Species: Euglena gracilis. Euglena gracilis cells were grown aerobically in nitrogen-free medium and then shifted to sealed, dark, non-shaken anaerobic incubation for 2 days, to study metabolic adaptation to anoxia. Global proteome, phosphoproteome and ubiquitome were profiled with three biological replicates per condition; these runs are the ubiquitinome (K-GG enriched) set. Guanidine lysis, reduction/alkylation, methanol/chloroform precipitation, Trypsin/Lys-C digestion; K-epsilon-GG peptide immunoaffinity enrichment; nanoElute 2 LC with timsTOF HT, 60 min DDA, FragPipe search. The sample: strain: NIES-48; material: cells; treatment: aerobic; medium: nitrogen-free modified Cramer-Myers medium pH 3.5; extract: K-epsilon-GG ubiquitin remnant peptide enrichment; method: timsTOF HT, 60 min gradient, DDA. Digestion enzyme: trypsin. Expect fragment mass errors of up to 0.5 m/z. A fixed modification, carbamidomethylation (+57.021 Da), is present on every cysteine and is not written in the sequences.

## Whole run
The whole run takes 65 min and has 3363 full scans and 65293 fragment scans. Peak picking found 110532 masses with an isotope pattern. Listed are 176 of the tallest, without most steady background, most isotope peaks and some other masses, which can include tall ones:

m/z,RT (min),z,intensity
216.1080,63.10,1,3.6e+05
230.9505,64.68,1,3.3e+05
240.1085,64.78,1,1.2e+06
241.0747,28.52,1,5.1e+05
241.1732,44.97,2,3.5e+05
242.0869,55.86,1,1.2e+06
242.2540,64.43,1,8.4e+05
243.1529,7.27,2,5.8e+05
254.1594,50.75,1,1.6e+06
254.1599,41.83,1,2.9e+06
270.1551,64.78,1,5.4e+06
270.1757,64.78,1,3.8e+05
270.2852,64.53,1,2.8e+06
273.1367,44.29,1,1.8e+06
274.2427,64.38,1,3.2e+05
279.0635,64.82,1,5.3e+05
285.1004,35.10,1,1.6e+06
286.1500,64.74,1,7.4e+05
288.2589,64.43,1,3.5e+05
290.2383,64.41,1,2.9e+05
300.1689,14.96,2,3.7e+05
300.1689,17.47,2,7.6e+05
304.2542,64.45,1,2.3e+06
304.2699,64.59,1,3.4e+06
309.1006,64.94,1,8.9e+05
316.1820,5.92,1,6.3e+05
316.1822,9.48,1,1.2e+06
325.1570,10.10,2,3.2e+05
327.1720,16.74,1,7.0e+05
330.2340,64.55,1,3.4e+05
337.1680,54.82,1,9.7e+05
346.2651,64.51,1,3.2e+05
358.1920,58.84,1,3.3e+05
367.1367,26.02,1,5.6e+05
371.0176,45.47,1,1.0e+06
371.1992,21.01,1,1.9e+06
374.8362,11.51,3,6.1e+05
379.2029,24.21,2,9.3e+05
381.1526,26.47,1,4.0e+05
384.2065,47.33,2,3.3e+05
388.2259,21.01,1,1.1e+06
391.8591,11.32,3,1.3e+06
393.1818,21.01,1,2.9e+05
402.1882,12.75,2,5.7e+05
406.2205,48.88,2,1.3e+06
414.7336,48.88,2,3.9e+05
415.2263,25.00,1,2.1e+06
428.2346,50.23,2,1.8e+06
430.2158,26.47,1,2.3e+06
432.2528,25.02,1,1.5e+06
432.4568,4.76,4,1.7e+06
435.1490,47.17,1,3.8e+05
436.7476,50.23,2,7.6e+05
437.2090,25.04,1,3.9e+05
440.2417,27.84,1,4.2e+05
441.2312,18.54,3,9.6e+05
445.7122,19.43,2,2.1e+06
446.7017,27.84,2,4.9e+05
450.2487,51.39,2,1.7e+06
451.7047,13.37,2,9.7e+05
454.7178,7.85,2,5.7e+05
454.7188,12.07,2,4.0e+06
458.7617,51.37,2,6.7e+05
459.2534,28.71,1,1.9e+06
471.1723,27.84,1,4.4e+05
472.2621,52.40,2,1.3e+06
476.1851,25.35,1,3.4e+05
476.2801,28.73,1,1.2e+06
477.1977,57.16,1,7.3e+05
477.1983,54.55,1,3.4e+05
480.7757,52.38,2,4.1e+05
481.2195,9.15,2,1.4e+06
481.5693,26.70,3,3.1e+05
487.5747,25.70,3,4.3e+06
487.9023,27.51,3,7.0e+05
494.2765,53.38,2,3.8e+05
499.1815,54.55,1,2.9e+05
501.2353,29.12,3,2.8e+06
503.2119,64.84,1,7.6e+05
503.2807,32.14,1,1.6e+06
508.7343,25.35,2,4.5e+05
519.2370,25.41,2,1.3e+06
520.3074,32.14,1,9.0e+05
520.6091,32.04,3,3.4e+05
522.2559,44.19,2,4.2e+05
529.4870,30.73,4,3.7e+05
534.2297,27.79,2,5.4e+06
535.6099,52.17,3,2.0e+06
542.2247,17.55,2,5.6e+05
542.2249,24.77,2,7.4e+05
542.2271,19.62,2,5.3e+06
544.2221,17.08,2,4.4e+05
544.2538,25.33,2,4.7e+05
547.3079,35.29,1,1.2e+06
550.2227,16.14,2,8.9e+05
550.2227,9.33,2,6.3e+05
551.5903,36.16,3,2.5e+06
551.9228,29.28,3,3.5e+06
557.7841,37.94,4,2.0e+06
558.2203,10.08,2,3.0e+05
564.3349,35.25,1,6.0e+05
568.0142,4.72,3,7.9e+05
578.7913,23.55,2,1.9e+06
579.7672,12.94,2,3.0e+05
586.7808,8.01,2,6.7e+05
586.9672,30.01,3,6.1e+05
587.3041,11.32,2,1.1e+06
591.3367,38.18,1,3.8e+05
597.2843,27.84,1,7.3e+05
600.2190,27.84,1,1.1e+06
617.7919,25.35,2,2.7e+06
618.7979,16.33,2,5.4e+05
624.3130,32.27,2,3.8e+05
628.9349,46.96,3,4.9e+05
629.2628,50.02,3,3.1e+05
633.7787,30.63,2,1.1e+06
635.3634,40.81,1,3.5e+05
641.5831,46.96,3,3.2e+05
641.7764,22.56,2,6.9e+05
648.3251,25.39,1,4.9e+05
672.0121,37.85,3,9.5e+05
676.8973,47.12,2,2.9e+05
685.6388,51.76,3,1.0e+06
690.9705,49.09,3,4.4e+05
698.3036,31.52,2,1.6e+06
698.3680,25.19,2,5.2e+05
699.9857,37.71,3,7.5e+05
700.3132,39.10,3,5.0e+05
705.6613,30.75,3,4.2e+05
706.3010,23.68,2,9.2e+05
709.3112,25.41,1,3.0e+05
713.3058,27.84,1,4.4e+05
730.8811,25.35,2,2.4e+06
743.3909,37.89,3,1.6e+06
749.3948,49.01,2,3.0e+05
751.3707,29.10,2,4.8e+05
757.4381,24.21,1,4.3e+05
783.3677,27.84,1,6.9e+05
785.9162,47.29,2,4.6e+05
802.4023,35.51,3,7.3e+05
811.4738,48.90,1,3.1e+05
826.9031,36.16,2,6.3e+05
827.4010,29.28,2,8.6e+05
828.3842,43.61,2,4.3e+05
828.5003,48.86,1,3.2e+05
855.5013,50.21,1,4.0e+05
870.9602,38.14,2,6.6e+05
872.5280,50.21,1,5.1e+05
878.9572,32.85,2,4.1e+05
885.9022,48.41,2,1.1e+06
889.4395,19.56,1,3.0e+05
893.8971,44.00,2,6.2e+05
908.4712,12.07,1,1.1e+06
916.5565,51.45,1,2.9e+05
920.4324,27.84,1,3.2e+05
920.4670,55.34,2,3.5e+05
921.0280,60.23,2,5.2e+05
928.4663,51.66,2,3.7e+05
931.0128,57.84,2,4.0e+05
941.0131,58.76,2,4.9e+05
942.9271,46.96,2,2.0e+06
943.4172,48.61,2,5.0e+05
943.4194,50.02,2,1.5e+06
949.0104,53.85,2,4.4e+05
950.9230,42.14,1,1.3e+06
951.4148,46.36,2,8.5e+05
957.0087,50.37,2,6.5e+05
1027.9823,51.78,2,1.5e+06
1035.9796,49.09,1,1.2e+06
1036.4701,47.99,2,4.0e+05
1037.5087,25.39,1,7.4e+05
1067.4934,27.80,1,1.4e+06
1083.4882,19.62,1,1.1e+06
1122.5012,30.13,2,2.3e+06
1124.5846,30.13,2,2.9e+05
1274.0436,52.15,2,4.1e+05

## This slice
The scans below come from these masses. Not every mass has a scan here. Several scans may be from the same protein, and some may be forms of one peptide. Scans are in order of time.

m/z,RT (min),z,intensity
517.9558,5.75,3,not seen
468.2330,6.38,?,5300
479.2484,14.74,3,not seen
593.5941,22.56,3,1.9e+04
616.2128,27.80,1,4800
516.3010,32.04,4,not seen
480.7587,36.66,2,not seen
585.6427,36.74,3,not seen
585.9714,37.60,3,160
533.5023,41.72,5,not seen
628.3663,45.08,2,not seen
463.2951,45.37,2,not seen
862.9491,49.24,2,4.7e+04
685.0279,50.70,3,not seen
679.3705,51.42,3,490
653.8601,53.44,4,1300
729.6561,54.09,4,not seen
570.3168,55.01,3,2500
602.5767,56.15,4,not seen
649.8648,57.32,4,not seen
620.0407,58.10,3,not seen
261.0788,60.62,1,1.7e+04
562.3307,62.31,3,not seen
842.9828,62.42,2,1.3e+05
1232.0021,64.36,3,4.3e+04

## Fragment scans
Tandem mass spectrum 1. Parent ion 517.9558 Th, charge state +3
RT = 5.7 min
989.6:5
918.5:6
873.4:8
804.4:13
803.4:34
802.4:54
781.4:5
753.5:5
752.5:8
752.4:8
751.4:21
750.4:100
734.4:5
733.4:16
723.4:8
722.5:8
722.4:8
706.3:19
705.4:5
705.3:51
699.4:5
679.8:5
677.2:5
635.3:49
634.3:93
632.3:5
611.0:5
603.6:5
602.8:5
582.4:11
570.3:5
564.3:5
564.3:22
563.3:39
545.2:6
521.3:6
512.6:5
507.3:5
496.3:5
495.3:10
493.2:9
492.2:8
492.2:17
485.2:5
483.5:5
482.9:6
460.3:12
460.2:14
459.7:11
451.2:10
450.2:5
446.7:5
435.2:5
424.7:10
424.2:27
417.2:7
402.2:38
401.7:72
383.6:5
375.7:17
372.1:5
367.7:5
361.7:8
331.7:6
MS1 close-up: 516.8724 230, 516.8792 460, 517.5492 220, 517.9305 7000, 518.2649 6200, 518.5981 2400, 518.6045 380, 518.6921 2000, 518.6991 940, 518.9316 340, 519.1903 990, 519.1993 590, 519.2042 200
Possible identities: {"KVRPTPAPAAASTER": "confident"}
Source protein: Chloroplast light-harvesting complex I protein (Lhca9, A8HPE0, Euglena gracilis)
Peaks accounted for: 375.7 b7(2+); 401.7 y8(2+); 424.2 b8(2+); 451.2 b9-NH3(2+) or b9-H2O(2+); 459.7 b9(2+); 492.2 y4; 495.3 b10(2+); 545.2 y5-H2O; 563.3 y5; 582.4 b5; 634.3 y6; 635.3 y6 13C; 705.3 y7; 733.4 b7-NH3; 734.4 b7-NH3 13C; 750.4 b7; 751.4 b7 13C; 802.4 y8; 803.4 y8 13C; 873.4 y9; 918.5 b9; 989.6 b10

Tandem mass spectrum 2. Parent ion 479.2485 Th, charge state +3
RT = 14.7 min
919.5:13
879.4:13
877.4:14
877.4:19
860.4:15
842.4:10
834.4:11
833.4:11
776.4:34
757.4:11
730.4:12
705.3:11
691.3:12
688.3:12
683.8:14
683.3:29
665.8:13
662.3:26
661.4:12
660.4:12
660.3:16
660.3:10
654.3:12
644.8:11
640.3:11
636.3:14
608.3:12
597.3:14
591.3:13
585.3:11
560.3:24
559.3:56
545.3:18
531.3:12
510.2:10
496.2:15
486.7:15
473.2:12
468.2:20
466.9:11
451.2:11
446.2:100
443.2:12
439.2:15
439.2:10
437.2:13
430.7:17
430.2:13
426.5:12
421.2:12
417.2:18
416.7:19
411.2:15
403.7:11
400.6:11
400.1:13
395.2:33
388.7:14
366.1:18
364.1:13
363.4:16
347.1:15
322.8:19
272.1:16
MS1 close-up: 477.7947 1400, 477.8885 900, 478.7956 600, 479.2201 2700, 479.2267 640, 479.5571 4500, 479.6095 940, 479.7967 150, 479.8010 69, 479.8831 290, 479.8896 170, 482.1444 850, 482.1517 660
Possible identities: {"APEHLNNTLVGDR": "confident"}
Source protein: Chloroplast light-harvesting complex I protein (Lhca9, A8HPE0, Euglena gracilis)
Peaks accounted for: 272.1 y2-H2O; 347.1 y3; 388.7 b7(2+); 417.2 b4-H2O; 439.2 b8(2+); 446.2 y4; 545.3 b10(2+); 559.3 y5; 560.3 y5 13C; 660.3 y6; 662.3 b6; 776.4 b7; 877.4 b8

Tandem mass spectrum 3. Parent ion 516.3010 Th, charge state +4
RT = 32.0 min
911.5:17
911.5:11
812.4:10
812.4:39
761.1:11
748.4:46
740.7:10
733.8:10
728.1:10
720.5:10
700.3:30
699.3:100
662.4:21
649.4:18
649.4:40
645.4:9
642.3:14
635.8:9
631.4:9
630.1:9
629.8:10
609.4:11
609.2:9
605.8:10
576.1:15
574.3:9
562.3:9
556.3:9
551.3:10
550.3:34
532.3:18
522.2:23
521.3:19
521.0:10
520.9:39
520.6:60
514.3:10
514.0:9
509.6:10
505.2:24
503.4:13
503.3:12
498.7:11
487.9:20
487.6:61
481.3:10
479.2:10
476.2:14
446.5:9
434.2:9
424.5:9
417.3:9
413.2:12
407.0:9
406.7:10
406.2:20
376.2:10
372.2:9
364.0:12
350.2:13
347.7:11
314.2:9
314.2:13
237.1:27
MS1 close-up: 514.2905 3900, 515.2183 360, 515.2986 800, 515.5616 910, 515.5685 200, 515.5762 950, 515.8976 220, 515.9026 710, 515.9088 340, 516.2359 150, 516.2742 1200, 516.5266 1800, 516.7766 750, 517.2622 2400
Possible identities: none found

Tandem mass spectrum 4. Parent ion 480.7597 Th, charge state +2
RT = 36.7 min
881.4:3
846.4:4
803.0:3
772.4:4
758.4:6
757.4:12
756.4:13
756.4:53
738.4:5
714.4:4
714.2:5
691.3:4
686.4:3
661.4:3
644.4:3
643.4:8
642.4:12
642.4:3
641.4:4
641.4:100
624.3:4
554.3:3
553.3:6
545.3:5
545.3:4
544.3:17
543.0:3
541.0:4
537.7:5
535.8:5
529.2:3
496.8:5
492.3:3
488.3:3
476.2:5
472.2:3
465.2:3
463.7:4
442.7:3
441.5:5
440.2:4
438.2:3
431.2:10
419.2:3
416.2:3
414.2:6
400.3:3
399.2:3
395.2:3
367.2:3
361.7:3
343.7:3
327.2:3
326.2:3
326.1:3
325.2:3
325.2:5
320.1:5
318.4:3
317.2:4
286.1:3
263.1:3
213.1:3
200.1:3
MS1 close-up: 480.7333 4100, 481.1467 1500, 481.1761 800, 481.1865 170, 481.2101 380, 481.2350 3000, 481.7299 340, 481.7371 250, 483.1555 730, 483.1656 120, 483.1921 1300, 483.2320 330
Possible identities: {"GFDPLNLGK": "confident"}
Source protein: Chloroplast light-harvesting complex I protein (Lhca9, A8HPE0, Euglena gracilis)
Peaks accounted for: 317.2 y3; 320.1 b3; 399.2 b4-H2O; 414.2 y4-NH3; 431.2 y4; 544.3 y5; 545.3 y5 13C; 624.3 y6-NH3; 641.4 y6; 738.4 y7-H2O; 756.4 y7; 757.4 b7; 758.4 b7 13C

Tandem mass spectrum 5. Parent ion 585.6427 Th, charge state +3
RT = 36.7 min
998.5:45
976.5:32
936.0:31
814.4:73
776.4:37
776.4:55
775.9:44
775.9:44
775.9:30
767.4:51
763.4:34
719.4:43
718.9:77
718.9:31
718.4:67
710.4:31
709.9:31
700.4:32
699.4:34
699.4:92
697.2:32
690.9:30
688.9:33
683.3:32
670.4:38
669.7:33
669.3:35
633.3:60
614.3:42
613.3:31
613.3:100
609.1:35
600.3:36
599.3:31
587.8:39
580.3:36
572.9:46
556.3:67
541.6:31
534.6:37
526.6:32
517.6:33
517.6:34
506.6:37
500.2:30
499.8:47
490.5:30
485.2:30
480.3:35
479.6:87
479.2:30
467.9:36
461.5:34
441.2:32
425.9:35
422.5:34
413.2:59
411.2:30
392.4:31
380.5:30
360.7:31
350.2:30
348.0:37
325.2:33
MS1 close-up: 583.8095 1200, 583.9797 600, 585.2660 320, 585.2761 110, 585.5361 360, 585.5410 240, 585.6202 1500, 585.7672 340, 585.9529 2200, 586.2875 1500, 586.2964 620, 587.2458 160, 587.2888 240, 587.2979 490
Possible identities: {"GFDPLNLGKNPNALER": "confident"}
Source protein: Chloroplast light-harvesting complex I protein (Lhca9, A8HPE0, Euglena gracilis)
Peaks accounted for: 479.2 y13(3+); 499.8 y9(2+); 556.3 y10(2+); 613.3 y11(2+); 699.4 y6; 718.4 y13(2+); 775.9 y14(2+); 814.4 b8; 998.5 y9

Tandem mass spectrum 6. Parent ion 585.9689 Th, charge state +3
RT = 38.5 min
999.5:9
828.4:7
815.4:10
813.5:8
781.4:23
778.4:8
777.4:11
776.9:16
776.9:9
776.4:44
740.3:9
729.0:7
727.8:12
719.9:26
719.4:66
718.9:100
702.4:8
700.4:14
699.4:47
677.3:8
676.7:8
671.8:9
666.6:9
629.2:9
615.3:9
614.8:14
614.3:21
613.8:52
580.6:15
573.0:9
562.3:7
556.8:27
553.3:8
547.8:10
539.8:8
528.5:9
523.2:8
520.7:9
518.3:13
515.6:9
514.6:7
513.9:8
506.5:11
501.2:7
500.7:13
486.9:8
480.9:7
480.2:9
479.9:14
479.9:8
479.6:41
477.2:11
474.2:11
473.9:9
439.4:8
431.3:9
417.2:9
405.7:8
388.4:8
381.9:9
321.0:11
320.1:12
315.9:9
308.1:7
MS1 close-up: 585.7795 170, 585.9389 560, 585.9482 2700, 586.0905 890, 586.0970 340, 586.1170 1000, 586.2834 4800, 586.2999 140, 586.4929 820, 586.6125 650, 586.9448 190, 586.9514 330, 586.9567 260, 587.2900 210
Possible identities: {"GFDPLNLGKDPNALER": "probable"}
Source protein: Chloroplast light-harvesting complex I protein (Lhca9, A8HPE0, Euglena gracilis)
Peaks accounted for: 320.1 b3; 417.2 y3 or b4; 479.6 y13(3+); 500.7 y9(2+); 556.8 y10(2+); 613.8 y11(2+); 699.4 y6; 700.4 y6 13C; 718.9 y13(2+); 740.3 b7-NH3; 776.4 y14(2+); 999.5 y9

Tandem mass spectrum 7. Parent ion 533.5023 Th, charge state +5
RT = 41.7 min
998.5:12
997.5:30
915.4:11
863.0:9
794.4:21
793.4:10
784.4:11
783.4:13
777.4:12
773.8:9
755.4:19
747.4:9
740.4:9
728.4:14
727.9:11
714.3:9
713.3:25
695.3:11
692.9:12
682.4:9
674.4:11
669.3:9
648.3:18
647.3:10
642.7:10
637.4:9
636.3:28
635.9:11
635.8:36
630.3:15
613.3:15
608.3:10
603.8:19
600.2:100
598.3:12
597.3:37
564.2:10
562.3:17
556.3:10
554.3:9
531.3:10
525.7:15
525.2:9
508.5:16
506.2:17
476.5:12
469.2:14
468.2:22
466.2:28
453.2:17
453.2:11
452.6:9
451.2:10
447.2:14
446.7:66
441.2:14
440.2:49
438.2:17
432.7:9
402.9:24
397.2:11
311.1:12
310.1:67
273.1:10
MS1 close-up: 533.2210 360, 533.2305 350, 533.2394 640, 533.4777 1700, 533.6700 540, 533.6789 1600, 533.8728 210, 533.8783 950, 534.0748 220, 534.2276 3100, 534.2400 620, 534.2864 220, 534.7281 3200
Possible identities: {"LKELKNGRLAM(+15.99)IAVLGFYFQHAK": "probable"}
Source protein: Chloroplast light-harvesting complex I protein (Lhca9, A8HPE0, Euglena gracilis)
Peaks accounted for: 466.2 y4-NH3 or b4-H2O; 562.3 b10(2+); 630.3 y5; 635.8 b11(2+); 727.9 b13(2+) or b19(3+); 777.4 b14(2+); 783.4 b7; 793.4 y6; 863.0 y15(2+) or b16(2+); 997.5 y8; 998.5 y8 13C

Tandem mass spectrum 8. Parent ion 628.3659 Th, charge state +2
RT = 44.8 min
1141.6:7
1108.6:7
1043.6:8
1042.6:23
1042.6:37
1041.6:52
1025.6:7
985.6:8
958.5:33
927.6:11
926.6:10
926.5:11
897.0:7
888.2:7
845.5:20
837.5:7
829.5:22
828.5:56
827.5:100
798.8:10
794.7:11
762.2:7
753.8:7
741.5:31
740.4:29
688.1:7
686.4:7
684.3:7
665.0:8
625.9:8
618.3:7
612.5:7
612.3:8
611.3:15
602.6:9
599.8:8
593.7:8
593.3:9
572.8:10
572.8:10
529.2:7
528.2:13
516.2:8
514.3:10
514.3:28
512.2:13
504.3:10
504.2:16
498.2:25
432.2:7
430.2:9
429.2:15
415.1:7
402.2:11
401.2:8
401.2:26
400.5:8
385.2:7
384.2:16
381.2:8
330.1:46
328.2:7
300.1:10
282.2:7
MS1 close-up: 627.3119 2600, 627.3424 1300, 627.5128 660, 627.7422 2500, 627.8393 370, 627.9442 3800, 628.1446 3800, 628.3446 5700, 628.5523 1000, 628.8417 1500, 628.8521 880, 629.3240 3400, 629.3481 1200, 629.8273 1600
Possible identities: {"TLDVSIIIPER": "confident"}
Source protein: ATP synthase epsilon chain, chloroplastic (atpE, P31477, Euglena gracilis)
Peaks accounted for: 330.1 b3; 384.2 y3-NH3; 401.2 y3; 429.2 b4; 498.2 b5-H2O; 514.3 y4; 516.2 b5; 611.3 b6-H2O; 740.4 y6; 827.5 y7; 828.5 y7 13C; 837.5 b8-H2O; 926.5 y8; 1041.6 y9; 1042.6 y9 13C

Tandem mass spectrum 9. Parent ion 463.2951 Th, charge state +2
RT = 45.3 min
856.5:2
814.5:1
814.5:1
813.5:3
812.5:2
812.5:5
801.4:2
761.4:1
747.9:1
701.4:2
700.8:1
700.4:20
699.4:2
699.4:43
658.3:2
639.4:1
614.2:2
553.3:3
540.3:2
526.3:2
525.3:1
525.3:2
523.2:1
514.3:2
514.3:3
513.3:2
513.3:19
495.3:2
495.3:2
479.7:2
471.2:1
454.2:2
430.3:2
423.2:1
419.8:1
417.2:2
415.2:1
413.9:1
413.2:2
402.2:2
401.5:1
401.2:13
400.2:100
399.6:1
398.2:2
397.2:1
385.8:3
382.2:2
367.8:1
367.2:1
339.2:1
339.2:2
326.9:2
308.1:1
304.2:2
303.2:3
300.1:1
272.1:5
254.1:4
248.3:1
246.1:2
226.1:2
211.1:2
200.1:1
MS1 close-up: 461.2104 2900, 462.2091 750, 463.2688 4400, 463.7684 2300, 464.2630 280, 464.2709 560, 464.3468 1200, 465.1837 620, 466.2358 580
Possible identities: {"LLWIPGVK": "confident"}
Source protein: Chloroplast light-harvesting complex I protein (Lhca9, A8HPE0, Euglena gracilis)
Peaks accounted for: 246.1 y2; 303.2 y3; 400.2 y4; 401.2 y4 13C; 413.2 b3; 495.3 y5-H2O; 513.3 y5; 526.3 b4; 699.4 y6; 812.5 y7

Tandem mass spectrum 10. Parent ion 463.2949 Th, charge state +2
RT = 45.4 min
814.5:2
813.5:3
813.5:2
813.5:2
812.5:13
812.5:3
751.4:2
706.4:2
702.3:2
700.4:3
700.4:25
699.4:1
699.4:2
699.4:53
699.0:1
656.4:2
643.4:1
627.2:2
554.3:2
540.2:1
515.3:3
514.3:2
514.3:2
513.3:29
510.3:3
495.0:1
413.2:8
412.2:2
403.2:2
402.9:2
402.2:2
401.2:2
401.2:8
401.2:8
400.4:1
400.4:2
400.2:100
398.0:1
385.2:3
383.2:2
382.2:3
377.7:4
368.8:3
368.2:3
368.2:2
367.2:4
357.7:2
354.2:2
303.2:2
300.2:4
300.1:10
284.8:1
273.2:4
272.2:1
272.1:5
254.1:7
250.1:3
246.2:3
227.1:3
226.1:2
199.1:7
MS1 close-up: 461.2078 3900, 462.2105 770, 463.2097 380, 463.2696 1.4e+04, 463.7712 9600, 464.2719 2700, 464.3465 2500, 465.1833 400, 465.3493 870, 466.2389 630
Same precursor as scan 9 and at about the same time. Shared peaks include that scan's b3, y2, y3, y4, y5, y6 and y7.
Possible identities: {"LLWIPGVK": "confident"}
Source protein: Chloroplast light-harvesting complex I protein (Lhca9, A8HPE0, Euglena gracilis)
Peaks accounted for: 199.1 a2; 227.1 b2; 246.2 y2; 303.2 y3; 382.2 y4-H2O; 385.2 a3; 400.2 y4; 413.2 b3; 513.3 y5; 514.3 y5 13C; 699.4 y6; 812.5 y7; 813.5 y7 13C

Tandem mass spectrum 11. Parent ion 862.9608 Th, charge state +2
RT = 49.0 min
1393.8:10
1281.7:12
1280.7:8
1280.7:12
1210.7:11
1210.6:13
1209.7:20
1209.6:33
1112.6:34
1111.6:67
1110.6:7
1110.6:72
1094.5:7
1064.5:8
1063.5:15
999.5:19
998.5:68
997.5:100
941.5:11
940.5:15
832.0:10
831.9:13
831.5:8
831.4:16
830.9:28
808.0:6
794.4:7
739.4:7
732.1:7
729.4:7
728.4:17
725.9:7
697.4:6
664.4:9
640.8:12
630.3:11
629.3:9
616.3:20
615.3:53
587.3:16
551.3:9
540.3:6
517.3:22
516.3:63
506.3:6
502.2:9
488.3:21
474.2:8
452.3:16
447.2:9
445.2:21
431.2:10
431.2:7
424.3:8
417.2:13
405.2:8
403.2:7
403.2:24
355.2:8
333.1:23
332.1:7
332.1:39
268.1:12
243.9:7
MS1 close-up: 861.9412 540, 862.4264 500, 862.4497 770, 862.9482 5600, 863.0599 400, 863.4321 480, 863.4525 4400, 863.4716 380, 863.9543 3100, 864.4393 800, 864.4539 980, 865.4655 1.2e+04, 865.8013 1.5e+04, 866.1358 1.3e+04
Possible identities: {"LAM(+15.99)IAVLGFYFQHAK": "confident"}
Source protein: Chloroplast light-harvesting complex I protein (Lhca9, A8HPE0, Euglena gracilis)
Peaks accounted for: 332.1 b3; 355.2 y3; 417.2 a4; 445.2 b4; 488.3 a5; 516.3 b5; 517.3 b5 13C; 587.3 a6; 615.3 b6; 616.3 b6 13C; 630.3 y5; 640.8 y11(2+); 697.4 y12(2+); 728.4 b7; 729.4 b7 13C; 940.5 y7; 941.5 y7 13C; 997.5 y8; 998.5 y8 13C; 1110.6 y9; 1209.6 y10; 1280.7 y11; 1393.8 y12

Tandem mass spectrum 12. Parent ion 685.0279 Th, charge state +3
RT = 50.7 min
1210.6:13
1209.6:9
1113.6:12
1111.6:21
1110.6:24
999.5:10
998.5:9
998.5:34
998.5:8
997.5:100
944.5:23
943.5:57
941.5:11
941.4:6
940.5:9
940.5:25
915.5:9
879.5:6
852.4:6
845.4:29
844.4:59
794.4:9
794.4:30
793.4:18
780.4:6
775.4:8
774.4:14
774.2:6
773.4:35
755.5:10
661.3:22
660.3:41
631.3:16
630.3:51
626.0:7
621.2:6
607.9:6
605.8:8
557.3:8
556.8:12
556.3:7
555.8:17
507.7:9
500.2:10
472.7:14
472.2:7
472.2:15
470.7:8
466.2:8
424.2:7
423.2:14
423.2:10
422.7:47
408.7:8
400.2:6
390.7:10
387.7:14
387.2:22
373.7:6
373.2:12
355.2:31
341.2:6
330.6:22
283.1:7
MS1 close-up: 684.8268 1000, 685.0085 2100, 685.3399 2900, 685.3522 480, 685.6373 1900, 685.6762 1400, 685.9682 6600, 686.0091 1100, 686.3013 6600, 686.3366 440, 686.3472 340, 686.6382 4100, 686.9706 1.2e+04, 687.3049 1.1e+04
Compared with scan 11, this peptide measures about 328.15 Da heavier. The peaks in common include that scan's y3, y5, y7, y8, y9 and y10. Moved by the same mass: scan 11's b3 to 660.3 (b6 here), b4 to 773.4 (b7 here), b5 to 844.4 (b8 here), b6 to 943.5 (b9 here).
Possible identities: {"N(+0.98)GRLAM(+15.99)IAVLGFYFQHAK": "likely"}
Source protein: Chloroplast light-harvesting complex I protein (Lhca9, A8HPE0, Euglena gracilis), if the peptide is right
Peaks accounted for: 330.6 b6(2+); 355.2 y3; 387.2 b7(2+); 422.7 b8(2+); 466.2 y4-NH3; 470.7 y7(2+); 472.2 b9(2+); 555.8 y9(2+); 557.3 b11(2+); 605.8 y10(2+); 630.3 y5; 631.3 y5 13C; 660.3 b6; 661.3 b6 13C; 755.5 b7-H2O; 773.4 b7; 793.4 y6; 844.4 b8; 845.4 b8 13C; 940.5 y7; 943.5 b9; 944.5 b9 13C; 997.5 y8; 998.5 y8 13C; 1110.6 y9; 1113.6 b11; 1209.6 y10

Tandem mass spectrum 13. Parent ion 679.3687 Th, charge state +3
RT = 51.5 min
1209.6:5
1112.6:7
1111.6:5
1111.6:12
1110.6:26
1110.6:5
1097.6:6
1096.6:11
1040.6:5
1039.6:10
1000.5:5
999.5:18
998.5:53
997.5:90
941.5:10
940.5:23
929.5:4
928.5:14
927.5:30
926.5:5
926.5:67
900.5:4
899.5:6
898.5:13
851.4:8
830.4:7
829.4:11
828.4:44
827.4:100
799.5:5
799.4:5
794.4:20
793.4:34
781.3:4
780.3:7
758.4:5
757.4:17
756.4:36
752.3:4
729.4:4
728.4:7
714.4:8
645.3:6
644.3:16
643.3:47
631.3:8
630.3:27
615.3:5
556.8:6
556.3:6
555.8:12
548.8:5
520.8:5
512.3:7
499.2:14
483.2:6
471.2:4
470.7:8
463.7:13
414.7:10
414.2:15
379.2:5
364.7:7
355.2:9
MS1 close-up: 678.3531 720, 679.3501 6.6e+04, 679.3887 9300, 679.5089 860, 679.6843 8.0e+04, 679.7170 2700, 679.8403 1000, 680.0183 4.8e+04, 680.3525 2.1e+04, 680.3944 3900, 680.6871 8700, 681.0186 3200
Against scan 11, the neutral mass is about 311.18 Da heavier. Recurring here: that scan's y3, y5, y7, y8, y9 and y10. Moved by the same mass: scan 11's b3 to 643.3 (b6 here), b4 to 756.4 (b7 here), b5 to 827.4 (b8 here), b6 to 926.5 (b9 here), b7 to 1039.6 (b10 here).
Possible identities: {"NGRLAMIAVLGFYFQHAK": "confident"}
Source protein: Chloroplast light-harvesting complex I protein (Lhca9, A8HPE0, Euglena gracilis)
Peaks accounted for: 355.2 y3; 414.2 b8(2+); 463.7 b9(2+); 470.7 y7(2+); 483.2 y4; 499.2 y8(2+); 512.3 b5; 548.8 b11(2+); 555.8 y9(2+); 615.3 a6; 630.3 y5; 631.3 y5 13C; 643.3 b6; 644.3 b6 13C; 728.4 a7; 756.4 b7; 757.4 b7 13C; 793.4 y6; 794.4 y6 13C; 799.4 a8; 827.4 b8; 828.4 b8 13C; 926.5 b9; 940.5 y7; 941.5 y7 13C; 997.5 y8; 998.5 y8 13C; 1039.6 b10; 1040.6 b10 13C; 1096.6 b11; 1097.6 b11 13C; 1110.6 y9; 1111.6 y9 13C; 1209.6 y10

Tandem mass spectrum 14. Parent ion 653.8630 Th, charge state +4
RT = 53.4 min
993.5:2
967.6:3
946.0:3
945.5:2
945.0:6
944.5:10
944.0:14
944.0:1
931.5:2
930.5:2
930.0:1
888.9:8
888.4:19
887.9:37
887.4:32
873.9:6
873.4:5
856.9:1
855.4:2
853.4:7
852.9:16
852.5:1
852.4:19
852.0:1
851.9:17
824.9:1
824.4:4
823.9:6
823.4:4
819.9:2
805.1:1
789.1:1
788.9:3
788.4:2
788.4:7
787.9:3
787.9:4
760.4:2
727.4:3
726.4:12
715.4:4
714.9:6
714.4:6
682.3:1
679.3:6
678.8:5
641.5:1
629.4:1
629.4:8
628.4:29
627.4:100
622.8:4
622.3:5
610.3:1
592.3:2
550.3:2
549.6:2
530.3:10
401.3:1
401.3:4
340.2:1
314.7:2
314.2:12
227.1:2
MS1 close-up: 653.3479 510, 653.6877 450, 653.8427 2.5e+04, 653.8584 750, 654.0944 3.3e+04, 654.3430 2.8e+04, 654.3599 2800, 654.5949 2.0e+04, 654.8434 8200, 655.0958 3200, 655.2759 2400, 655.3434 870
Possible identities: {"VSEVFHGRLAM(+15.99)LAFAGALVPELLR": "probable"}
Source protein: Chloroplast light-harvesting complex I protein (Lhca9, A8HPE0, Euglena gracilis)
Peaks accounted for: 314.2 y5(2+); 401.3 y3; 530.3 y4; 622.3 b11(2+); 627.4 y5; 628.4 y5 13C; 714.4 b13(2+); 726.4 y6; 727.4 y6 13C; 787.9 b14(2+); 823.4 b15(2+); 852.4 b16(2+); 887.9 b17(2+); 944.0 b18(2+); 967.6 y9

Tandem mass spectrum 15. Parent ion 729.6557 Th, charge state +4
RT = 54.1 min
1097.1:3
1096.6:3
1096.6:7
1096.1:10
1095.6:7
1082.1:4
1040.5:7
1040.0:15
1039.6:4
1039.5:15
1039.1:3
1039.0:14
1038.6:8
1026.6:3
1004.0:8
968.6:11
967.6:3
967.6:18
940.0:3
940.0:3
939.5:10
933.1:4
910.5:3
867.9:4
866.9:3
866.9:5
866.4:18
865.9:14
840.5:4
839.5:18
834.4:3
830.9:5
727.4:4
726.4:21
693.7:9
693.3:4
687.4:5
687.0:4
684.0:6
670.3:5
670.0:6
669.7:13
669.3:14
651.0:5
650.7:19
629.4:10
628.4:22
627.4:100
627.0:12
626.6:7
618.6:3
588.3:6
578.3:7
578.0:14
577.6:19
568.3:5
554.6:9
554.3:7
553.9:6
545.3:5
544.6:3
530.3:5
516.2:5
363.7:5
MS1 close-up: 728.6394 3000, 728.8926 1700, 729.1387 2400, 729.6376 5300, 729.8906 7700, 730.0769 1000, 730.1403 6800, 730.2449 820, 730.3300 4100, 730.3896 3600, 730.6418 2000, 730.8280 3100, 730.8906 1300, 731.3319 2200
Compared with scan 14, this peptide measures about 303.17 Da heavier. Recurring here: scan 14's y4, y5, y6 and y9. Shifted by that mass, divided by the ion's charge: that scan's b14(2+) to 939.5 (b16(2+) here), b16(2+) to 1004.0 (b18(2+) here), b17(2+) to 1039.5 (b19(2+) here).
Possible identities: {"FRVSEVFHGRLAM(+15.99)LAFAGALVPELLR": "probable"}
Source protein: Chloroplast light-harvesting complex I protein (Lhca9, A8HPE0, Euglena gracilis)
Peaks accounted for: 530.3 y4; 578.0 b15(3+); 627.0 b16(3+); 627.4 y5; 628.4 y5 13C; 650.7 b17(3+); 669.7 b18(3+); 726.4 y6; 727.4 y6 13C; 839.5 y7; 840.5 y7 13C; 866.4 b15(2+); 910.5 y8; 939.5 b16(2+); 967.6 y9; 1004.0 b18(2+); 1038.6 y10; 1039.5 b19(2+); 1096.1 b20(2+)

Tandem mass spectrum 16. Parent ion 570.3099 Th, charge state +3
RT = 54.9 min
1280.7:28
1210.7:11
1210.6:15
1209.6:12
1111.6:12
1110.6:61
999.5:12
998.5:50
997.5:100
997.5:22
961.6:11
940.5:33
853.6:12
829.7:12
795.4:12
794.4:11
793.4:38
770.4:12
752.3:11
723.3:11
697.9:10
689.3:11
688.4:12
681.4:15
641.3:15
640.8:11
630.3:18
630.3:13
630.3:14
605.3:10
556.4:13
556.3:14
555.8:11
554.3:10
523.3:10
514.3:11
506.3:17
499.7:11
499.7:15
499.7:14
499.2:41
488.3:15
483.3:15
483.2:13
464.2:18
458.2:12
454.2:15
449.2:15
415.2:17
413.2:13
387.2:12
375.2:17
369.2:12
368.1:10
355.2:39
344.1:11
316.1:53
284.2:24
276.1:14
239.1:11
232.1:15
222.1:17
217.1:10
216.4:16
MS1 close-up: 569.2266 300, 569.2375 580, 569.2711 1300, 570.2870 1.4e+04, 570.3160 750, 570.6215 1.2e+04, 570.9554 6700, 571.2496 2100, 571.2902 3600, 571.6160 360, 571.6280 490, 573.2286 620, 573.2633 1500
Relative to scan 11, the neutral mass is about 16.00 Da lighter. The peaks in common include that scan's y3, y5, y7, y8, y9, y10, y11 and y12(2+). Shifted by that mass: that scan's b3 to 316.1.
Possible identities: {"LAMIAVLGFYFQHAK": "confident"}
Source protein: Chloroplast light-harvesting complex I protein (Lhca9, A8HPE0, Euglena gracilis)
Peaks accounted for: 316.1 b3; 355.2 y3; 483.3 y4; 499.2 y8(2+); 556.3 y9(2+); 630.3 y5; 641.3 y11(2+); 697.9 y12(2+); 793.4 y6; 794.4 y6 13C; 940.5 y7; 997.5 y8; 998.5 y8 13C; 1110.6 y9; 1111.6 y9 13C; 1209.6 y10; 1280.7 y11

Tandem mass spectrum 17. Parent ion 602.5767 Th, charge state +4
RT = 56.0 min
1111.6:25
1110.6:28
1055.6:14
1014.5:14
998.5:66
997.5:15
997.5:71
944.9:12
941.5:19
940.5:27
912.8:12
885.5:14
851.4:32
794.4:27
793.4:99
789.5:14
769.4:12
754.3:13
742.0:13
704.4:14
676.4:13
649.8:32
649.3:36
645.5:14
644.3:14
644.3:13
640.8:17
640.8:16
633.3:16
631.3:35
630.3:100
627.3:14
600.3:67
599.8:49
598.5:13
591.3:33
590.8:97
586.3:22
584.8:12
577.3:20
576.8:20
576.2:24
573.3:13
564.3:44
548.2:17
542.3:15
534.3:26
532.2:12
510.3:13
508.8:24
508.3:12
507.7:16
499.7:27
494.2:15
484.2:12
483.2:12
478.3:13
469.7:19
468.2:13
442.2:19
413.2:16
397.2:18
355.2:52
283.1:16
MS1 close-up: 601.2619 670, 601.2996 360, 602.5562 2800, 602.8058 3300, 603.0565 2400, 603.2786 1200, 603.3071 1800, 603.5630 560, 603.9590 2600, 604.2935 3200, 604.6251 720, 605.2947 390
Against scan 13, the neutral mass is about 371.19 Da heavier. Recurring here: scan 13's y3, y4, y5, y6, y7, y8 and y9. Moved by the same mass, divided by the ion's charge: that scan's b6 to 1014.5 (b9 here), b9(2+) to 649.3 (b12(2+) here).
Possible identities: {"ELKN(+0.98)GRLAMIAVLGFYFQHAK": "probable"}
Source protein: Chloroplast light-harvesting complex I protein (Lhca9, A8HPE0, Euglena gracilis)
Peaks accounted for: 355.2 y3; 397.2 y6(2+); 442.2 b8(2+); 468.2 b4-H2O; 483.2 y4; 507.7 b9(2+); 564.3 b10(2+); 590.8 b11-H2O(2+); 600.3 b11(2+); 630.3 y5; 631.3 y5 13C; 649.3 b12(2+); 793.4 y6; 794.4 y6 13C; 940.5 y7; 941.5 y7 13C; 997.5 y8; 1014.5 b9; 1110.6 y9

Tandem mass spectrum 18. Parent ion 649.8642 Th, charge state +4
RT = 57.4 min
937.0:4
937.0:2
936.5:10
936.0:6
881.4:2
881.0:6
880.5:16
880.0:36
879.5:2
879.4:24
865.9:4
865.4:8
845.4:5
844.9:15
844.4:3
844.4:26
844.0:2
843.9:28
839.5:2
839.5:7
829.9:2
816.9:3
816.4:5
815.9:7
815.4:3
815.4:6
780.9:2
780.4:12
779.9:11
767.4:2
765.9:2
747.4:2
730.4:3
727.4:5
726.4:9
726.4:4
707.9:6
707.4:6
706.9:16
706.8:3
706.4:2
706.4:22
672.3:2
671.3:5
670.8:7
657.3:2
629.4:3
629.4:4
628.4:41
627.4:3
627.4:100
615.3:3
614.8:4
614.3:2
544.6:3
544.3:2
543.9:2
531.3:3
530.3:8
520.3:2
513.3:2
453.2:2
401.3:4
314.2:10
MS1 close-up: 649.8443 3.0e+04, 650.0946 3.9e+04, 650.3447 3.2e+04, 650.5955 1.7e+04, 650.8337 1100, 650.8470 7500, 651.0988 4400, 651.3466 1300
Compared with scan 14, this peptide measures about 16.00 Da lighter. Recurring here: scan 14's y3, y4, y5, y5(2+) and y6. Shifted by that mass, divided by the ion's charge: that scan's b13(2+) to 706.4, b15(2+) to 815.4, b17(2+) to 880.0.
Possible identities: {"VSEVFHGRLAMLAFAGALVPELLR": "probable"}
Source protein: Chloroplast light-harvesting complex I protein (Lhca9, A8HPE0, Euglena gracilis)
Peaks accounted for: 314.2 y5(2+); 401.3 y3; 530.3 y4; 531.3 y4 13C; 627.4 y5; 670.8 b12(2+); 706.4 b13(2+); 726.4 y6; 727.4 y6 13C; 780.4 b14(2+); 815.4 b15(2+); 839.5 y7; 843.9 b16(2+); 880.0 b17(2+); 936.5 b18(2+)

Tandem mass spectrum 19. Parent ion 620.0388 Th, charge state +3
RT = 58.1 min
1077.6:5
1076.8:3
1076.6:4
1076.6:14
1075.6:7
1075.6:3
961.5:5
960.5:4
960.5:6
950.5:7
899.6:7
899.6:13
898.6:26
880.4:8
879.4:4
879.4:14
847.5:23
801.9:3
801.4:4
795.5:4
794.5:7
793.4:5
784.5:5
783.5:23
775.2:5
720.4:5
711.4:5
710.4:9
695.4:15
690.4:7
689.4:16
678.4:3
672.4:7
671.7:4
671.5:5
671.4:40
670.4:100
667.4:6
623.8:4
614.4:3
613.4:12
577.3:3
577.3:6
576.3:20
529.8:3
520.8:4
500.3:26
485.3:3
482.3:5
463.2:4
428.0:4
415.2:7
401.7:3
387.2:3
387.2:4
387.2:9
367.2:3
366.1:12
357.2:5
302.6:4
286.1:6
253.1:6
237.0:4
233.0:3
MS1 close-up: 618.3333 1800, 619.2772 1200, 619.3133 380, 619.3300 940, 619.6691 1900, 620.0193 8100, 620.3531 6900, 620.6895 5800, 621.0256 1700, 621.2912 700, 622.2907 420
Possible identities: {"DHIPILTGLDIGIILVR": "confident"}
Source protein: ATP synthase epsilon chain, chloroplastic (atpE, P31477, Euglena gracilis)
Peaks accounted for: 253.1 b2; 366.1 b3; 367.2 b3 13C; 387.2 y3; 463.2 b4; 500.3 y4; 576.3 b5; 577.3 b5 13C; 613.4 y5; 614.4 y5 13C; 670.4 y6; 671.4 y6 13C; 689.4 b6; 690.4 b6 13C; 783.5 y7; 784.5 y7 13C; 847.5 b8; 898.6 y8; 899.6 y8 13C; 960.5 b9; 1075.6 b10

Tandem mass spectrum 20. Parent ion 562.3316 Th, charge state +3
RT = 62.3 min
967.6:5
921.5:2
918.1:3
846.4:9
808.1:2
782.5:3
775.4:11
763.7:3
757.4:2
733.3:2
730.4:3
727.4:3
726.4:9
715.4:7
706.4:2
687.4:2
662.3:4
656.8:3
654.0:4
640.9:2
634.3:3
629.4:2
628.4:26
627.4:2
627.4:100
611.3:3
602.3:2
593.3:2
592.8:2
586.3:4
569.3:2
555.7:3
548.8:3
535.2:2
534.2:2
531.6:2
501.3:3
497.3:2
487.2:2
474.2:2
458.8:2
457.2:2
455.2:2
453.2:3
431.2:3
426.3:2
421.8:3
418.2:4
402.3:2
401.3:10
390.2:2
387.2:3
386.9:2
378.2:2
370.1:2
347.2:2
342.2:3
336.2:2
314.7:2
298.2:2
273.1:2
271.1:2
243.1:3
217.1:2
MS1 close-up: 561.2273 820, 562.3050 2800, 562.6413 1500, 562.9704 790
Relative to scan 18, the neutral mass is about 911.45 Da lighter. The peaks in common include scan 18's y3, y5 and y6.
Possible identities: {"LAMLAFAGALVPELLR": "probable"}
Source protein: Chloroplast light-harvesting complex I protein (Lhca9, A8HPE0, Euglena gracilis)
Peaks accounted for: 298.2 b3-H2O; 401.3 y3; 402.3 y3 13C; 593.3 y11(2+); 627.4 y5; 726.4 y6; 727.4 y6 13C; 757.4 b8-H2O; 775.4 b8; 846.4 b9; 967.6 y9

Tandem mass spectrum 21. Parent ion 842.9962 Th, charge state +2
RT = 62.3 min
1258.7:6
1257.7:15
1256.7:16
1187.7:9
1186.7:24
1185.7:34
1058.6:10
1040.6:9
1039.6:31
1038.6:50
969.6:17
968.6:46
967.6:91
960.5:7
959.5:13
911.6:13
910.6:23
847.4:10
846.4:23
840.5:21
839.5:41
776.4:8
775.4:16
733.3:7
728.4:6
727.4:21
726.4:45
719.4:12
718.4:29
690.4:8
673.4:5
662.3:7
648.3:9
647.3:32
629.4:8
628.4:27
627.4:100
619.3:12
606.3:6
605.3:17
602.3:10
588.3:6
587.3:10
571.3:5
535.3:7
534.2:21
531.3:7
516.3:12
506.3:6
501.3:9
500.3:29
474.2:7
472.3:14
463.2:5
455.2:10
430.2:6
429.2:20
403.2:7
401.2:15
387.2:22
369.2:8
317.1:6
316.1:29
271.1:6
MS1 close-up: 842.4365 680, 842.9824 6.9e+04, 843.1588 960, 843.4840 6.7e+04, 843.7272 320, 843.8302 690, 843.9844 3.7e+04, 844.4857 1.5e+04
Same neutral mass as scan 20, at another charge and at about the same time. Shared peaks include that scan's b8, b9, y3, y5, y6 and y9.
Possible identities: {"LAMLAFAGALVPELLR": "confident"}
Source protein: Chloroplast light-harvesting complex I protein (Lhca9, A8HPE0, Euglena gracilis)
Peaks accounted for: 271.1 y2-NH3; 316.1 b3; 401.2 y3; 429.2 b4; 430.2 b4 13C; 472.3 a5; 500.3 b5; 501.3 b5 13C; 619.3 a6; 627.4 y5; 628.4 y5 13C; 647.3 b6; 648.3 b6 13C; 690.4 a7; 718.4 b7; 719.4 b7 13C; 726.4 y6; 727.4 y6 13C; 775.4 b8; 776.4 b8 13C; 839.5 y7; 840.5 y7 13C; 846.4 b9; 847.4 b9 13C; 910.6 y8; 911.6 y8 13C; 959.5 b10; 960.5 b10 13C; 967.6 y9; 968.6 y9 13C; 1038.6 y10; 1039.6 y10 13C; 1058.6 b11; 1185.7 y11; 1186.7 y11 13C; 1256.7 y12; 1257.7 y12 13C

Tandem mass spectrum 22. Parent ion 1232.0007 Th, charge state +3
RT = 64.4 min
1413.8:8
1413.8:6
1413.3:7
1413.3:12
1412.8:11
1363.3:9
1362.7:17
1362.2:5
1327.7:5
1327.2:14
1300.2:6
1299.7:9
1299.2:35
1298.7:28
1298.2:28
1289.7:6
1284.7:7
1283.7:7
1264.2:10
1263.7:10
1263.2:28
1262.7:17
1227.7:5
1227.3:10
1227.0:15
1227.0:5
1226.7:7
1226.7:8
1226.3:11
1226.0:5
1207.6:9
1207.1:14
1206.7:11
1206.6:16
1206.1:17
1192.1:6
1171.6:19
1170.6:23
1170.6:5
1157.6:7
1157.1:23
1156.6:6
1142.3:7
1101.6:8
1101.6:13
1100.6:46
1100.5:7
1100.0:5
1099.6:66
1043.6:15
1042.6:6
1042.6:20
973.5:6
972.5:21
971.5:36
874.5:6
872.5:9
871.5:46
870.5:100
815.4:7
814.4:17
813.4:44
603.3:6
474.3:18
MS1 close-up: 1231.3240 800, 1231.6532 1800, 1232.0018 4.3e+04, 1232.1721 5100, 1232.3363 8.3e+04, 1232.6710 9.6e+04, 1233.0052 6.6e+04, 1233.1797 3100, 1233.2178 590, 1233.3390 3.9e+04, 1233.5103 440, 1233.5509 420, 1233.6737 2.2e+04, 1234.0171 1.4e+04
Possible identities: {"GVAWYDAVHTPDPITLTTFLLVLAGATGPIELWR": "probable"}
Source protein: Chloroplast light-harvesting complex I protein (Lhca9, A8HPE0, Euglena gracilis)
Peaks accounted for: 474.3 y3; 603.3 y4; 813.4 y6; 814.4 y6 13C; 870.5 y7; 871.5 y7 13C; 971.5 y8; 972.5 y8 13C; 1042.6 y9; 1099.6 y10; 1100.0 b20(2+); 1157.1 b21(2+); 1170.6 y11; 1171.6 y11 13C; 1192.1 y22(2+); 1206.1 b22(2+); 1226.3 precursor-H2O(3+); 1262.7 b23(2+); 1283.7 y12; 1284.7 y12 13C; 1298.2 b24(2+) or y24(2+); 1362.2 b26(2+); 1412.8 b27(2+)

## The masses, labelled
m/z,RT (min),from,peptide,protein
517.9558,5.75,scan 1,KVRPTPAPAAASTER,Lhca9
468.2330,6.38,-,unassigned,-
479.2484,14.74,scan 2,APEHLNNTLVGDR,Lhca9
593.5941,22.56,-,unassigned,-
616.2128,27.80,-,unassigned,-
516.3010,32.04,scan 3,unassigned,-
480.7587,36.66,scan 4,GFDPLNLGK,Lhca9
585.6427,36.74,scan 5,GFDPLNLGKNPNALER,Lhca9
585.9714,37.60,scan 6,GFDPLNLGKDPNALER,Lhca9
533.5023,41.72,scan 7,LKELKNGRLAM(+15.99)IAVLGFYFQHAK,Lhca9
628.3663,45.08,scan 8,TLDVSIIIPER,atpE
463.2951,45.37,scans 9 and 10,LLWIPGVK,Lhca9
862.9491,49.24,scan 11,LAM(+15.99)IAVLGFYFQHAK,Lhca9
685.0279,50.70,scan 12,N(+0.98)GRLAM(+15.99)IAVLGFYFQHAK (uncertain),"Lhca9, if the peptide is right"
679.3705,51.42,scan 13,NGRLAMIAVLGFYFQHAK,Lhca9
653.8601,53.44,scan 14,VSEVFHGRLAM(+15.99)LAFAGALVPELLR,Lhca9
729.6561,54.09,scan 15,FRVSEVFHGRLAM(+15.99)LAFAGALVPELLR,Lhca9
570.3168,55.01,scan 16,LAMIAVLGFYFQHAK,Lhca9
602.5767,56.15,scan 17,ELKN(+0.98)GRLAMIAVLGFYFQHAK,Lhca9
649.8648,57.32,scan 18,VSEVFHGRLAMLAFAGALVPELLR,Lhca9
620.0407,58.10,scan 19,DHIPILTGLDIGIILVR,atpE
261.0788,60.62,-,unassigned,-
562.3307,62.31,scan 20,LAMLAFAGALVPELLR,Lhca9
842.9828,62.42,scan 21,LAMLAFAGALVPELLR,Lhca9
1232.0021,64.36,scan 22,GVAWYDAVHTPDPITLTTFLLVLAGATGPIELWR,Lhca9

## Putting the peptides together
- Scans 1, 2, 4, 5, 6, 7, 9, 10, 11, 13, 14, 15, 16, 17, 18, 20, 21 and 22: 14 peptides of Chloroplast light-harvesting complex I protein (Lhca9, A8HPE0, Euglena gracilis). These scans cover residues 11-70, 108-130, 160-211 and 397-412 of its 556 residues. Scan 12 may belong here too.
- Scans 8 and 19: 2 peptides of ATP synthase epsilon chain, chloroplastic (atpE, P31477, Euglena gracilis). These scans cover residues 2-12 and 36-52 of its 135 residues.